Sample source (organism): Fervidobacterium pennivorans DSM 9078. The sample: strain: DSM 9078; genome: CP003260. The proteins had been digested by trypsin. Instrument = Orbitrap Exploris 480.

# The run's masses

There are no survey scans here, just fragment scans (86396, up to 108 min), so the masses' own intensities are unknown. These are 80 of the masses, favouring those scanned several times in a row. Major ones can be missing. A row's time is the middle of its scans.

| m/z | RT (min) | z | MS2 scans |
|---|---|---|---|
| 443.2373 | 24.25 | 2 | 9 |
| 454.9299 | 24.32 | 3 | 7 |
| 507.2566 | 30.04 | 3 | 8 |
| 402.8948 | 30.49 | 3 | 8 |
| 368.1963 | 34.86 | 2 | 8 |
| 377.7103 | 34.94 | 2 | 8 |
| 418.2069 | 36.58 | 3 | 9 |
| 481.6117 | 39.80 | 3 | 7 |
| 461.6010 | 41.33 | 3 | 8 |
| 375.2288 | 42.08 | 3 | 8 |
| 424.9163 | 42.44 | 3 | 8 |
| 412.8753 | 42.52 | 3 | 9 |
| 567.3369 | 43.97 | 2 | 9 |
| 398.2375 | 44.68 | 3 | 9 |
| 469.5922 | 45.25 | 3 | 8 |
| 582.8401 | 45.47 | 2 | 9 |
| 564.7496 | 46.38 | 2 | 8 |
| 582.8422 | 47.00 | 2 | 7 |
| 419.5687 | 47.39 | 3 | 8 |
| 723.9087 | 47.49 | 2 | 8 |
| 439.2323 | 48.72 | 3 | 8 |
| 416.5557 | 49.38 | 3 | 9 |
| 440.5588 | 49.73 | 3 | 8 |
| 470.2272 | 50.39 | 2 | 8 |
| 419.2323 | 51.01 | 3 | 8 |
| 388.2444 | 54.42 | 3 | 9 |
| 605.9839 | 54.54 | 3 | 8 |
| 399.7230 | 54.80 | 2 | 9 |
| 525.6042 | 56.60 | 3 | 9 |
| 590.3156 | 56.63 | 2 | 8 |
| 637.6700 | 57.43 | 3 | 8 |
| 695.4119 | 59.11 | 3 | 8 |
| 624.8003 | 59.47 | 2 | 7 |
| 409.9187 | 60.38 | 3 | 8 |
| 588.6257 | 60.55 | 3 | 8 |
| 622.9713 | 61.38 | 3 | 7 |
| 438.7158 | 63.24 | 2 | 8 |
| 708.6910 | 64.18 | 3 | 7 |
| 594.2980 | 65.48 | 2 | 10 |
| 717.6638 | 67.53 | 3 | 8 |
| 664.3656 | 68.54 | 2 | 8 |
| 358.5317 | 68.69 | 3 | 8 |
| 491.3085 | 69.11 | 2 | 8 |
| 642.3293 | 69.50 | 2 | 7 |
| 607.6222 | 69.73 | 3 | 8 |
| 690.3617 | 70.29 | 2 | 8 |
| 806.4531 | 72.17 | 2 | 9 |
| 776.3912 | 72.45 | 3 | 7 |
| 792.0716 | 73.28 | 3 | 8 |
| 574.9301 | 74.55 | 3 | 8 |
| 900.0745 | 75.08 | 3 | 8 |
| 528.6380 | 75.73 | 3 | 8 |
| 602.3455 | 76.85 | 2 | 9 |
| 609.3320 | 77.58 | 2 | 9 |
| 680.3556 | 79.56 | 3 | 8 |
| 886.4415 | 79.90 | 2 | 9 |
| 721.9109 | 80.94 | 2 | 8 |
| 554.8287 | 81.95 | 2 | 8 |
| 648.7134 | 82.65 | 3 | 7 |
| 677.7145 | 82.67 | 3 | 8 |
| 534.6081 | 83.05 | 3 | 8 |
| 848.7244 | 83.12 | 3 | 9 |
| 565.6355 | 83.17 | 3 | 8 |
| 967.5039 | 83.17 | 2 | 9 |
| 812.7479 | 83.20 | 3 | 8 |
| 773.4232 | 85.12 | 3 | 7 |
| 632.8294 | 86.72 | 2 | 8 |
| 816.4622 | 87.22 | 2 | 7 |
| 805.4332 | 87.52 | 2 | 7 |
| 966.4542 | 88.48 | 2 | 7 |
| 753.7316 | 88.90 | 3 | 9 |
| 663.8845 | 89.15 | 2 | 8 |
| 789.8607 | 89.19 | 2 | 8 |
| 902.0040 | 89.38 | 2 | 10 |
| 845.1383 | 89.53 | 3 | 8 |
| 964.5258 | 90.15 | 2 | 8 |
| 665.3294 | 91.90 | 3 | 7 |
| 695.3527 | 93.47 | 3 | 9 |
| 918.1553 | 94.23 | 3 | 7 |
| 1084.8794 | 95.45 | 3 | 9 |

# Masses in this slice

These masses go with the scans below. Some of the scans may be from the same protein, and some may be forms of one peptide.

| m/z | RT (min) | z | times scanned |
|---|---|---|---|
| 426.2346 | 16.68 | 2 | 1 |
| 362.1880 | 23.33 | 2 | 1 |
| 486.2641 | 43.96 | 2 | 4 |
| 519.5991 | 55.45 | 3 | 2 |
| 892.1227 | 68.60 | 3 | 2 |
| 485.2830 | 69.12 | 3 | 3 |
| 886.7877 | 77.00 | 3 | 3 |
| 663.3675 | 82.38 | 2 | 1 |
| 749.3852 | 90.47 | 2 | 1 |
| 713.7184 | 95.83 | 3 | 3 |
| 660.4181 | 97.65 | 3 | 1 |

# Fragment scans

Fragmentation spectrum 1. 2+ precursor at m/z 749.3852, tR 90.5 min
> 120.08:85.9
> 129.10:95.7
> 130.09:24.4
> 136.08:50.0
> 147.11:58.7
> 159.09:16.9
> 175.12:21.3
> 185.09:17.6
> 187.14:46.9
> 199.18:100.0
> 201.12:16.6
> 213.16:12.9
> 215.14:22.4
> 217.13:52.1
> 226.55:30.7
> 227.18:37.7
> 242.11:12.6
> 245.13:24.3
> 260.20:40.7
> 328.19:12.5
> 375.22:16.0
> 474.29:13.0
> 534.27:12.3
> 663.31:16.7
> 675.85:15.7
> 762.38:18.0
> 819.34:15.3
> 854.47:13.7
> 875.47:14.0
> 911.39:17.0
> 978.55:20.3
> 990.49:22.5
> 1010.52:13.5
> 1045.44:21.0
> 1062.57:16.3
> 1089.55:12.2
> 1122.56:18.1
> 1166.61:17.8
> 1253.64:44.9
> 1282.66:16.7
Fragment ions:
- 147.11: y(1) +K
- 260.20: y(2) +I
- 375.22: y(3) +D
- 474.29: y(4) +V
- 978.55: y(8)
- 1166.61: y(10) +GM
- 1253.64: y(11) +S
- 675.85: y(12)(2+) +P
- 245.13: b(2) +FP
- 911.39: b(8)
- 129.10: y(1)-18
- 130.09: y(1)-17
- 217.13: a(2)
- 185.09: int(PS)
- 213.16: int(VI)
- 242.11: int(PSG)
- 328.19: int(IVD)
- 120.08: immonium F
- 136.08: immonium Y
First choice: FPSGMYEVIVDIK
How sure: high, 99%
Protein: PrcB C-terminal domain-containing protein (Ferpe_1565, H9UDN9)

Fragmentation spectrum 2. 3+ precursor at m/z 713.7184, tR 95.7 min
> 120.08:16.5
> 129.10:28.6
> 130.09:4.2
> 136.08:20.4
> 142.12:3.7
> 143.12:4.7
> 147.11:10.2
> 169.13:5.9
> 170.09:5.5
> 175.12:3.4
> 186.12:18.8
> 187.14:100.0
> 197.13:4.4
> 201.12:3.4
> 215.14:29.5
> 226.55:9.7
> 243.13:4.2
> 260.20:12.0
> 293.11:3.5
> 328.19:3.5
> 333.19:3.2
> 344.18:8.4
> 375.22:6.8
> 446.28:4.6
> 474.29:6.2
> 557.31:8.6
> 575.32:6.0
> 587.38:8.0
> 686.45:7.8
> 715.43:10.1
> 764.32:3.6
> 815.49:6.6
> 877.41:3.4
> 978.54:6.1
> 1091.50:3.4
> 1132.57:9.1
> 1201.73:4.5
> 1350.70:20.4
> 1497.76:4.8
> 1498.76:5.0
Against scan 1, the neutral mass is about 641.38 Da heavier. Shared peaks include scan 1's y(1), y(2), y(3), y(4) and y(8).
Fragment ions:
- 147.11: y(1) +K
- 260.20: y(2) +I
- 375.22: y(3) +D
- 474.29: y(4) +V
- 587.38: y(5) +I
- 686.45: y(6) +V
- 815.49: y(7) +E
- 978.54: y(8) +Y
- 1350.70: y(12)
- 1497.76: y(13) +F
- 215.14: b(2) +TI
- 344.18: b(3) +E
- 129.10: y(1)-18
- 130.09: y(1)-17
- 197.13: b(2)-18
- 187.14: a(2)
- 186.12: int(GK)
- 243.13: int(IE)
- 293.11: int(YE)
- 328.19: int(IVD)
- 333.19: int(GKF)
- 446.28: int(LGKF)
- 120.08: immonium F
- 136.08: immonium Y
- 1498.76: y(13) iso1
First choice: TIELGKFPSGMYEVIVDIK
How sure: fairly high, 95%
Protein: PrcB C-terminal domain-containing protein (Ferpe_1565, H9UDN9)

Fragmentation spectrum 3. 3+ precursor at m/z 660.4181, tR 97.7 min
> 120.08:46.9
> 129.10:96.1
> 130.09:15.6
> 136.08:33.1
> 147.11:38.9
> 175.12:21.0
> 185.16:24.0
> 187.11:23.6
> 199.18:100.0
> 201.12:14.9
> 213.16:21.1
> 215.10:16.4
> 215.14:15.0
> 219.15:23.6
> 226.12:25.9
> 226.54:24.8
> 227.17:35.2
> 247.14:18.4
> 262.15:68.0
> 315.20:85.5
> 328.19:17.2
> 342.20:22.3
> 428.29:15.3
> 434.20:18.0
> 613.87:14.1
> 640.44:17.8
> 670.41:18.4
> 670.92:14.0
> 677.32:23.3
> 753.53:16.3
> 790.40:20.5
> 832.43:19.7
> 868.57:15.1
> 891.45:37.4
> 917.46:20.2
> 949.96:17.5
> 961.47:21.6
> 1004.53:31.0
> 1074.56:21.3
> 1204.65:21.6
Fragment ions:
- 147.11: y(1) +K
- 315.20: y(3) +PA
- 428.29: y(4) +L
- 640.44: y(6) +VI
- 753.53: y(7) +L
- 868.57: y(15)(2+)
- 613.87: b(10)(2+)
- 670.41: b(11)(2+) +L
- 129.10: y(1)-18
- 130.09: y(1)-17
- 201.12: y(2)-17
- 226.12: b(2)-18
- 136.08: immonium Y
First choice: DKNYIRLPLILVILPAK
How sure: fairly high, 90%
Protein: PrcB C-terminal domain-containing protein (Ferpe_1565, H9UDN9)

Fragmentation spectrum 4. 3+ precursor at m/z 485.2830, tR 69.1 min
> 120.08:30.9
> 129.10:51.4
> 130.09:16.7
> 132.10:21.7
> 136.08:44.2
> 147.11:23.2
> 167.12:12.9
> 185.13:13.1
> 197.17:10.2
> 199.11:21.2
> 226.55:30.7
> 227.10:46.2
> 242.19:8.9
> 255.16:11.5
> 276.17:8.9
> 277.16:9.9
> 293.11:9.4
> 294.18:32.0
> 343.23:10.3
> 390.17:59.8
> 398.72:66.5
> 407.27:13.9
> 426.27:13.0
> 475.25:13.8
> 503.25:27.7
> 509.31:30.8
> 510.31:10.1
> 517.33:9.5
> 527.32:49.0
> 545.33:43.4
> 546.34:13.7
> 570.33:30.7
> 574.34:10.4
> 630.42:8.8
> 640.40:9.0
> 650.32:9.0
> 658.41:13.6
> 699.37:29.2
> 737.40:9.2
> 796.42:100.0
Fragment ions:
- 147.11: y(1) +K
- 294.18: y(2) +F
- 407.27: y(3) +L
- 570.33: y(4) +Y
- 699.37: y(5) +E
- 796.42: y(6) +P
- 398.72: y(6)(2+)
- 242.19: b(2) +KL
- 343.23: b(3) +T
- 545.33: b(5) +TT
- 658.41: b(6) +L
- 129.10: y(1)-18
- 130.09: y(1)-17
- 276.17: y(2)-18
- 277.16: y(2)-17
- 426.27: b(4)-18
- 527.32: b(5)-18
- 640.40: b(6)-18
- 517.33: a(5)
- 630.42: a(6)
- 199.11: int(PE-28)
- 227.10: int(PE)
- 293.11: int(EY)
- 390.17: int(PEY)
- 503.25: int(LPEY)
- 650.32: int(PEYLF)
- 120.08: immonium F
- 136.08: immonium Y
First choice: KLTTTLPEYLFK
How sure: high, 99%
Protein: PrcB C-terminal domain-containing protein (Ferpe_1565, H9UDN9)

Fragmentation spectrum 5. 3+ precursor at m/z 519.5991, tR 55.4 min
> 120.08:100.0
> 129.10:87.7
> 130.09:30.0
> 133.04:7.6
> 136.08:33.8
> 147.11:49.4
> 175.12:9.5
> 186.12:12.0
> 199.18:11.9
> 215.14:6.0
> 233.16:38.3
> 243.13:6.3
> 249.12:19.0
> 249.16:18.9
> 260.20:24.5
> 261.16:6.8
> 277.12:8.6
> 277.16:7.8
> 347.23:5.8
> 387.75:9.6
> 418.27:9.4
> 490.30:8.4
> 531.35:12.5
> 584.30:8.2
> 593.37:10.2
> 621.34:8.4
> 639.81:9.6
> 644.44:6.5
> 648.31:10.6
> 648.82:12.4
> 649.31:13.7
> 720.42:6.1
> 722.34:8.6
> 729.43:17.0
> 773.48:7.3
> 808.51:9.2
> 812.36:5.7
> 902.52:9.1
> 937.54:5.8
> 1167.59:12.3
Fragment ions:
- 147.11: y(1) +K
- 260.20: y(2) +L
- 593.37: y(5) +GYI
- 937.54: y(8) +ESK
- 1167.59: y(10) +DD
- 584.30: y(10)(2+)
- 648.82: y(11)(2+) +E
- 722.34: y(12)(2+) +F
- 261.16: b(2) +LF
- 129.10: y(1)-18
- 130.09: y(1)-17
- 639.81: y(11)-18(2+)
- 233.16: a(2)
- 186.12: int(KG)
- 249.12: int(FE-28)
- 249.16: int(YI-28)
- 277.12: int(FE)
- 277.16: int(YI)
- 120.08: immonium F
- 136.08: immonium Y
- 649.31: y(11)(2+) iso1
First choice: LFEDDESKGYILK
How sure: high, 99%
Protein: PrcB C-terminal domain-containing protein (Ferpe_1565, H9UDN9)
Probable co-eluting peptide: VGKELKEEILASLK (3+, m/z 519.65): y(3) 347.23, y(4) 418.27, y(5) 531.35, y(6) 644.44, y(7) 773.48, y(8) 902.52

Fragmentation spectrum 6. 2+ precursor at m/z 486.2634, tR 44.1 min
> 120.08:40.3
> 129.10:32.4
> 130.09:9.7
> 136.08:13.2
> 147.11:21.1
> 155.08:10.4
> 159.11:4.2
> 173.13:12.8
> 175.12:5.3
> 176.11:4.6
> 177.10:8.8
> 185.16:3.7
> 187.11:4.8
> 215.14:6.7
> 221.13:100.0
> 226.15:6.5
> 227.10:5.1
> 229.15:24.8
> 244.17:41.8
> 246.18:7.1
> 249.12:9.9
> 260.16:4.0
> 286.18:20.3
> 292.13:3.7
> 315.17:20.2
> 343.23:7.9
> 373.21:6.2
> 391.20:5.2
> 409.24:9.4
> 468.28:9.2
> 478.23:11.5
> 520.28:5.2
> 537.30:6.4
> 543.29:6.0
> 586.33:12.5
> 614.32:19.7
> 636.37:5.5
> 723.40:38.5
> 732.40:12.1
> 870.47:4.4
Fragment ions:
- 147.11: y(1) +K
- 246.18: y(2) +V
- 409.24: y(3) +Y
- 537.30: y(4) +Q
- 636.37: y(5) +V
- 723.40: y(6) +S
- 870.47: y(7) +F
- 249.12: b(2) +TF
- 129.10: y(1)-18
- 130.09: y(1)-17
- 229.15: y(2)-17
- 520.28: y(4)-17
- 221.13: a(2)
- 159.11: int(SV-28)
- 187.11: int(SV)
- 292.13: int(QY)
- 315.17: int(SVQ)
- 391.20: int(VQY)
- 478.23: int(SVQY)
- 120.08: immonium F
- 136.08: immonium Y
First choice: TFSVQYVK
How sure: high, 99%
Protein: PrcB C-terminal domain-containing protein (Ferpe_1565, H9UDN9)

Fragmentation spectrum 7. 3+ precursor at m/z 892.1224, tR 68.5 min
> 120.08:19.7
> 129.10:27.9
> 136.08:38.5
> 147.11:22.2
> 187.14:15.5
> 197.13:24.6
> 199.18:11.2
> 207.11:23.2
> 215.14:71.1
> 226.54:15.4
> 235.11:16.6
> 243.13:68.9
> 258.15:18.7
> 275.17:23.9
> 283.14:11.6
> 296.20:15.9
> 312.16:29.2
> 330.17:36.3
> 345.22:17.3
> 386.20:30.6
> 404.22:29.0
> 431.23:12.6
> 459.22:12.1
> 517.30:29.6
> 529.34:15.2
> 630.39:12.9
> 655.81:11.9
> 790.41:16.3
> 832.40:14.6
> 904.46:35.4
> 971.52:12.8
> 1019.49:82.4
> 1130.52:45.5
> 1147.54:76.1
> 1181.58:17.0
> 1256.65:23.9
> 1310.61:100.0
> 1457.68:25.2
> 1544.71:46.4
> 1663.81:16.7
Fragment ions:
- 147.11: y(1) +K
- 345.22: y(3) +PT
- 1663.81: y(16)
- 832.40: y(16)(2+)
- 215.14: b(2) +IT
- 129.10: y(1)-18
- 197.13: b(2)-18
- 296.20: b(3)-18
- 187.14: a(2)
- 258.15: int(VTG)
- 120.08: immonium F
- 136.08: immonium Y
First choice: ITVTGTFYKPGPGDM(+15.99)VTQAFTTPTK
How sure: low, 60%
Protein: PrcB C-terminal domain-containing protein (Ferpe_1565, H9UDN9), if the peptide is right

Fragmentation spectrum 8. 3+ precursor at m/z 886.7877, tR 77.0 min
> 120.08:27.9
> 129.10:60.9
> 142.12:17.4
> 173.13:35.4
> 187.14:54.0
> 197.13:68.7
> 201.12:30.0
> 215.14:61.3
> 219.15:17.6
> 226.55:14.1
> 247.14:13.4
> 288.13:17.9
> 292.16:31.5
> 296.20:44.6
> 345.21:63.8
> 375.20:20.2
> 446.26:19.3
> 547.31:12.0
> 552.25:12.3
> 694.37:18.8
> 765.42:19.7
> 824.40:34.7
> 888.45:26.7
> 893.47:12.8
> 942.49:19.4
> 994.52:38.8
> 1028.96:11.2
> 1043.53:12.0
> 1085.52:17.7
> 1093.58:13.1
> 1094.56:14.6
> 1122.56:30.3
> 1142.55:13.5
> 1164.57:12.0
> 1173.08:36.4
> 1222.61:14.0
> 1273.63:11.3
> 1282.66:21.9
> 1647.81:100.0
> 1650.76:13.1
Fragment ions:
- 345.21: y(3) +PTK
- 446.26: y(4) +T
- 547.31: y(5) +T
- 694.37: y(6) +F
- 765.42: y(7) +A
- 893.47: y(8) +Q
- 994.52: y(9) +T
- 1093.58: y(10) +V
- 1647.81: y(16)
- 824.40: y(16)(2+)
- 888.45: y(17)(2+) +K
- 1043.53: y(19)(2+) +FY
- 1122.56: y(21)(2+) +GT
- 1173.08: y(22)(2+) +T
- 1222.61: y(23)(2+) +V
- 215.14: b(2) +IT
- 129.10: y(1)-18
- 1085.52: y(20)-17(2+)
- 1164.57: y(22)-17(2+)
- 197.13: b(2)-18
- 296.20: b(3)-18
- 187.14: a(2)
- 173.13: int(TV-28)
- 201.12: int(TV)
- 292.16: int(YK)
- 120.08: immonium F
First choice: ITVTGTFYKPGPGDMVTQAFTTPTK
How sure: high, 99%
Protein: PrcB C-terminal domain-containing protein (Ferpe_1565, H9UDN9)

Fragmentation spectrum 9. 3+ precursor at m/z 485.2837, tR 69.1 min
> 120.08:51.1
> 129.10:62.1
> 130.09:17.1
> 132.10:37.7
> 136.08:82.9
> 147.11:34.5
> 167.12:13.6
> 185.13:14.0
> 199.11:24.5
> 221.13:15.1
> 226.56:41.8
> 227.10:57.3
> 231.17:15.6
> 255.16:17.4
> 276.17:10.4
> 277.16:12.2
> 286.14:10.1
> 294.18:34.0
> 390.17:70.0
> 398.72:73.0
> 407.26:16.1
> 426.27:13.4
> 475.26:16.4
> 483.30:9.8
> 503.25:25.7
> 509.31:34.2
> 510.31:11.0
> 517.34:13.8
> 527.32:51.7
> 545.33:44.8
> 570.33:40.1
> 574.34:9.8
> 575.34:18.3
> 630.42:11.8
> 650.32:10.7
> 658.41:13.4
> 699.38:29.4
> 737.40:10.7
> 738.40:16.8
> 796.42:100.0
The same precursor as scan 4 and at about the same time. Recurring here: scan 4's b(6), y(1), y(2), y(3), y(4), y(5), y(6) and y(6)(2+).
Fragment ions:
- 147.11: y(1) +K
- 294.18: y(2) +F
- 407.26: y(3) +L
- 570.33: y(4) +Y
- 699.38: y(5) +E
- 796.42: y(6) +P
- 398.72: y(6)(2+)
- 545.33: b(5)
- 658.41: b(6) +L
- 129.10: y(1)-18
- 130.09: y(1)-17
- 276.17: y(2)-18
- 277.16: y(2)-17
- 426.27: b(4)-18
- 527.32: b(5)-18
- 517.34: a(5)
- 630.42: a(6)
- 199.11: int(PE-28)
- 227.10: int(PE)
- 390.17: int(PEY)
- 503.25: int(LPEY)
- 650.32: int(PEYLF)
- 120.08: immonium F
- 136.08: immonium Y
First choice: KLTTTLPEYLFK
How sure: high, 99%
Protein: PrcB C-terminal domain-containing protein (Ferpe_1565, H9UDN9)

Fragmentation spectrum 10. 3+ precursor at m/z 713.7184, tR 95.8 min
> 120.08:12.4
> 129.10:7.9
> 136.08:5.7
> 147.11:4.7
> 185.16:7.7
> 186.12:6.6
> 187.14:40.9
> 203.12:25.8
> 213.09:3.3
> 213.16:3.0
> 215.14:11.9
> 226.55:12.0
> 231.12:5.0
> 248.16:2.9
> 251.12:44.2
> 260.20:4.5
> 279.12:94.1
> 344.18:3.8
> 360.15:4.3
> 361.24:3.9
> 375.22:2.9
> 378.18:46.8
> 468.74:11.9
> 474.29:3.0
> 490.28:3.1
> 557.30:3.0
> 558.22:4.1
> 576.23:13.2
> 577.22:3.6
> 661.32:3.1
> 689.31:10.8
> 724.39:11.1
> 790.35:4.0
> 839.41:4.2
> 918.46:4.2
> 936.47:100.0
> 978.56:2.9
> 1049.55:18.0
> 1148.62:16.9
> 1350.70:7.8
The same precursor as scan 2 and at about the same time. The peaks in common include that scan's b(2), b(3), y(1), y(2), y(3), y(4), y(8) and y(12).
Fragment ions:
- 147.11: y(1) +K
- 260.20: y(2) +I
- 375.22: y(3) +D
- 474.29: y(4) +V
- 978.56: y(8)
- 1350.70: y(12)
- 215.14: b(2) +TI
- 344.18: b(3) +E
- 129.10: y(1)-18
- 187.14: a(2)
- 120.08: immonium F
- 136.08: immonium Y
First choice: TIELGKFPSGMYEVIVDIK
How sure: medium, 80%
Alternatives: TIELGKFPAGM(+15.99)YEVIVDIK - very low, 10%
The fragments do not clearly separate these candidates.
Protein: PrcB C-terminal domain-containing protein (Ferpe_1565, H9UDN9), if the peptide is right

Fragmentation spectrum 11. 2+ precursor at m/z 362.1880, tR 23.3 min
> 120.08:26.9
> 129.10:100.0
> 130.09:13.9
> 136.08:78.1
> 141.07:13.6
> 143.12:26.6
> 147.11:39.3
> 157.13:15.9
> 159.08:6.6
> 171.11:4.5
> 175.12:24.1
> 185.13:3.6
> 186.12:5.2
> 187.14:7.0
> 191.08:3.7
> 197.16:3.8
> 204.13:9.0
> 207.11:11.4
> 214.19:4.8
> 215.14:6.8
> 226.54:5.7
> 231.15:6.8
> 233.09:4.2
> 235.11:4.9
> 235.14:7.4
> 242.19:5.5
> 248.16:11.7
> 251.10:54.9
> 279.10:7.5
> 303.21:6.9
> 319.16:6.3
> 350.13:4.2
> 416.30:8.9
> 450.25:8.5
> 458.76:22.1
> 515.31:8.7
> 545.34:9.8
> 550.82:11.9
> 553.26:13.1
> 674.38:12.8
Fragment ions:
- 147.11: y(1) +K
- 204.13: y(2) +G
- 319.16: y(3) +D
- 553.26: y(5) +SF
- 171.11: b(2) +AV
- 129.10: y(1)-18
- 130.09: y(1)-17
- 186.12: y(2)-18
- 143.12: a(2)
- 350.13: int(SFD)
- 120.08: immonium F
First choice: AVSFDGK
How sure: high, 98%
Protein: PrcB C-terminal domain-containing protein (Ferpe_1565, H9UDN9)

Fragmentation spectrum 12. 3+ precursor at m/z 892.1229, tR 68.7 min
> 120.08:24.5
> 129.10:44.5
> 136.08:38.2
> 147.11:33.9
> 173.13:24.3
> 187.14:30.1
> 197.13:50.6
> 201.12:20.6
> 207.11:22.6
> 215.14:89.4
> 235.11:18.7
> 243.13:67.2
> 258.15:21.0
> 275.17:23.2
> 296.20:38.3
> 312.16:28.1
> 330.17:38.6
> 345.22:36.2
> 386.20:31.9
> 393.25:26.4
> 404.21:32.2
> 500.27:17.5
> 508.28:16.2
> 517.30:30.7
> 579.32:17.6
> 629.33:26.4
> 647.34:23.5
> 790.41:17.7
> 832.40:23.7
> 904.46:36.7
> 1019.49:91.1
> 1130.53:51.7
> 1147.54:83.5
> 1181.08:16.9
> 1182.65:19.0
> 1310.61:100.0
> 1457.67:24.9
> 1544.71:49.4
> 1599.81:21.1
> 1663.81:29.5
Compared with scan 8, the neutral mass is about 16.01 Da heavier. Shared peaks include that scan's b(2) and y(3). Moved by the same mass, divided by the ion's charge: that scan's y(16) to 1663.81, y(16)(2+) to 832.40, y(22)(2+) to 1181.08.
Fragment ions:
- 147.11: y(1) +K
- 345.22: y(3) +PT
- 1663.81: y(16)
- 832.40: y(16)(2+)
- 1181.08: y(22)(2+)
- 215.14: b(2) +IT
- 129.10: y(1)-18
- 1599.81: y(16)-64
- 197.13: b(2)-18
- 296.20: b(3)-18
- 187.14: a(2)
- 258.15: int(VTG)
- 120.08: immonium F
- 136.08: immonium Y
First choice: ITVTGTFYKPGPGDM(+15.99)VTQAFTTPTK
How sure: low, 60%
Protein: PrcB C-terminal domain-containing protein (Ferpe_1565, H9UDN9), if the peptide is right

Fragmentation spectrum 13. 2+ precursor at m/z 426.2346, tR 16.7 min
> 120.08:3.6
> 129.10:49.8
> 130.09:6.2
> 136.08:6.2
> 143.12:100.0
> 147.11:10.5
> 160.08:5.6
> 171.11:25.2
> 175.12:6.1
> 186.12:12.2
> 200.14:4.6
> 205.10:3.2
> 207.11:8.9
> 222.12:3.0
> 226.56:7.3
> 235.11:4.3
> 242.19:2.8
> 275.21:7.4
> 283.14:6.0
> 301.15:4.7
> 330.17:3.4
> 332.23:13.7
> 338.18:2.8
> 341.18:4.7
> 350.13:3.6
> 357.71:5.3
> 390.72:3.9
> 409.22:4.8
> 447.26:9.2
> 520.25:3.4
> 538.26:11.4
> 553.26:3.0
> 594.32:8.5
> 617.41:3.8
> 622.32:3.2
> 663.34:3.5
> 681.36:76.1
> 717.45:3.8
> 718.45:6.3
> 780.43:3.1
Against scan 11, this peptide measures about 128.09 Da heavier. Recurring here: scan 11's b(2) and y(1). Shifted by that mass: that scan's y(2) to 332.23 (y(3) here), y(3) to 447.26 (y(4) here), y(5) to 681.36 (y(6) here).
Fragment ions:
- 147.11: y(1) +K
- 275.21: y(2) +K
- 332.23: y(3) +G
- 447.26: y(4) +D
- 594.32: y(5) +F
- 681.36: y(6) +S
- 341.18: y(6)(2+)
- 780.43: y(7) +V
- 390.72: y(7)(2+)
- 171.11: b(2) +AV
- 129.10: y(1)-18
- 130.09: y(1)-17
- 663.34: y(6)-18
- 143.12: a(2)
- 186.12: int(GK)
- 207.11: int(SF-28)
- 235.11: int(SF)
- 350.13: int(SFD)
- 120.08: immonium F
First choice: AVSFDGKK
How sure: high, 99%
Protein: PrcB C-terminal domain-containing protein (Ferpe_1565, H9UDN9)

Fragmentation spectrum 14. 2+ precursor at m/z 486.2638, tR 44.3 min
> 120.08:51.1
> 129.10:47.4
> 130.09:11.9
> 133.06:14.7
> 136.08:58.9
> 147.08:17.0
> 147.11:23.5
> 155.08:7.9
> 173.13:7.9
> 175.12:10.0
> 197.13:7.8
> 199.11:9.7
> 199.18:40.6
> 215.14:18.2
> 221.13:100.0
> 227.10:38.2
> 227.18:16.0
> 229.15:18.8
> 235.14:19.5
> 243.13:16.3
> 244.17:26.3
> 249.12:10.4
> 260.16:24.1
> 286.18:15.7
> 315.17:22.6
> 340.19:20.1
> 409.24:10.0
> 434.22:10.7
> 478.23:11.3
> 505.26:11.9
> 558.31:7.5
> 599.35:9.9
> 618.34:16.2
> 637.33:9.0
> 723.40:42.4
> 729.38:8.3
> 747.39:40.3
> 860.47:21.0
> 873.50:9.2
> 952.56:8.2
Same precursor as scan 6 and at about the same time. The peaks in common include scan 6's b(2), y(1), y(3) and y(6).
Fragment ions:
- 147.11: y(1) +K
- 409.24: y(3) +YV
- 723.40: y(6) +SVQ
- 249.12: b(2) +TF
- 129.10: y(1)-18
- 130.09: y(1)-17
- 229.15: y(2)-17
- 221.13: a(2)
- 315.17: int(SVQ)
- 478.23: int(SVQY)
- 120.08: immonium F
- 136.08: immonium Y
First choice: TFSVQYVK
How sure: fairly high, 90%
Protein: PrcB C-terminal domain-containing protein (Ferpe_1565, H9UDN9)

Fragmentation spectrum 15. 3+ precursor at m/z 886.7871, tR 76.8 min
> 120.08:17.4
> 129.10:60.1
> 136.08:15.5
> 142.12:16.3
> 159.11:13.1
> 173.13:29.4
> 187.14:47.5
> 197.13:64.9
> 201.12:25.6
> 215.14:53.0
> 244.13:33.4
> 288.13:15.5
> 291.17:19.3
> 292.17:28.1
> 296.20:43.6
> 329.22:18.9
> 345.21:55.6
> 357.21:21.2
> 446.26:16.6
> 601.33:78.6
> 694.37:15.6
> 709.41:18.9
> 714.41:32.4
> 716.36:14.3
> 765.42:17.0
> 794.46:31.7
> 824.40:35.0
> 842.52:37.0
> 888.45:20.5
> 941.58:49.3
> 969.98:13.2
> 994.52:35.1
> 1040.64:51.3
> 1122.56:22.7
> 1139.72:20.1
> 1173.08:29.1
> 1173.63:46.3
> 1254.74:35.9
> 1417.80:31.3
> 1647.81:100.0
The same precursor as scan 8 and at about the same time. The peaks in common include that scan's y(6), y(7), y(9), y(16), y(16)(2+), y(17)(2+), y(21)(2+) and y(22)(2+).
Fragment ions:
- 345.21: y(3) +PTK
- 446.26: y(4) +T
- 694.37: y(6) +FT
- 765.42: y(7) +A
- 994.52: y(9) +TQ
- 1647.81: y(16)
- 824.40: y(16)(2+)
- 888.45: y(17)(2+) +K
- 969.98: y(18)(2+) +Y
- 1122.56: y(21)(2+) +GTF
- 1173.08: y(22)(2+) +T
- 215.14: b(2) +IT
- 129.10: y(1)-18
- 197.13: b(2)-18
- 296.20: b(3)-18
- 187.14: a(2)
- 173.13: int(TV-28)
- 201.12: int(TV)
- 292.17: int(YK)
- 120.08: immonium F
- 136.08: immonium Y
First choice: ITVTGTFYKPGPGDMVTQAFTTPTK
How sure: fairly high, 90%
Protein: PrcB C-terminal domain-containing protein (Ferpe_1565, H9UDN9)

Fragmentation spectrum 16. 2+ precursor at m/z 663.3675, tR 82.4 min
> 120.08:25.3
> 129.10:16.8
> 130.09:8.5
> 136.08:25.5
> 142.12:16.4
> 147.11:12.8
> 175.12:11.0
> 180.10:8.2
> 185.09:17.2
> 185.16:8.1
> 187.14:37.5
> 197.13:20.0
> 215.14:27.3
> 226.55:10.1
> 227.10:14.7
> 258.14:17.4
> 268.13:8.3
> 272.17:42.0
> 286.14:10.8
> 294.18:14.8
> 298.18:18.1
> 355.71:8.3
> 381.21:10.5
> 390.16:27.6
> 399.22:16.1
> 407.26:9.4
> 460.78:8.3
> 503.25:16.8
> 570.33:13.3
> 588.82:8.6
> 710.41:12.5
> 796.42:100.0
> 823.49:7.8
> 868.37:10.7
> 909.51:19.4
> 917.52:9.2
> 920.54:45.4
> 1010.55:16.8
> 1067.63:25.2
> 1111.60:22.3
Relative to scan 4, this peptide measures about 128.11 Da lighter. The peaks in common include that scan's y(1), y(2), y(3), y(4) and y(6).
Fragment ions:
- 147.11: y(1) +K
- 294.18: y(2) +F
- 407.26: y(3) +L
- 570.33: y(4) +Y
- 796.42: y(6) +PE
- 909.51: y(7) +L
- 1010.55: y(8) +T
- 1111.60: y(9) +T
- 215.14: b(2) +LT
- 129.10: y(1)-18
- 130.09: y(1)-17
- 197.13: b(2)-18
- 298.18: b(3)-18
- 399.22: b(4)-18
- 187.14: a(2)
- 227.10: int(PE)
- 390.16: int(PEY)
- 503.25: int(LPEY)
- 120.08: immonium F
- 136.08: immonium Y
First choice: LTTTLPEYLFK
How sure: fairly high, 90%
Protein: PrcB C-terminal domain-containing protein (Ferpe_1565, H9UDN9)

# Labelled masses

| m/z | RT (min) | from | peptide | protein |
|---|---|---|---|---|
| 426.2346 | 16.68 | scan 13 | AVSFDGKK | PrcB C-terminal domain-containing protein (H9UDN9) |
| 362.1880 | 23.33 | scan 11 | AVSFDGK | PrcB C-terminal domain-containing protein (H9UDN9) |
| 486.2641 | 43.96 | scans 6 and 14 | TFSVQYVK | PrcB C-terminal domain-containing protein (H9UDN9) |
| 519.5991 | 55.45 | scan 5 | LFEDDESKGYILK | PrcB C-terminal domain-containing protein (H9UDN9) |
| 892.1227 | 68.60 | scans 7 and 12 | ITVTGTFYKPGPGDM(+15.99)VTQAFTTPTK (uncertain) | PrcB C-terminal domain-containing protein (H9UDN9), if the peptide is right |
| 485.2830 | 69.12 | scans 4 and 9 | KLTTTLPEYLFK | PrcB C-terminal domain-containing protein (H9UDN9) |
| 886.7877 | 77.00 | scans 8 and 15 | ITVTGTFYKPGPGDMVTQAFTTPTK | PrcB C-terminal domain-containing protein (H9UDN9) |
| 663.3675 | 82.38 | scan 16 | LTTTLPEYLFK | PrcB C-terminal domain-containing protein (H9UDN9) |
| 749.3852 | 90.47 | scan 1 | FPSGMYEVIVDIK | PrcB C-terminal domain-containing protein (H9UDN9) |
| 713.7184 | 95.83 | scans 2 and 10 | TIELGKFPSGMYEVIVDIK | PrcB C-terminal domain-containing protein (H9UDN9) |
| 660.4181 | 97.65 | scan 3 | DKNYIRLPLILVILPAK | PrcB C-terminal domain-containing protein (H9UDN9) |

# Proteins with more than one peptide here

- Scans 1, 2, 3, 4, 5, 6, 8, 9, 11, 13, 14, 15 and 16: 10 peptides of PrcB C-terminal domain-containing protein (Ferpe_1565, H9UDN9). These scans cover residues 37-48, 54-74, 94-101, 112-128 and 221-264 of its 276 residues. Scans 7, 10 and 12 may belong here too.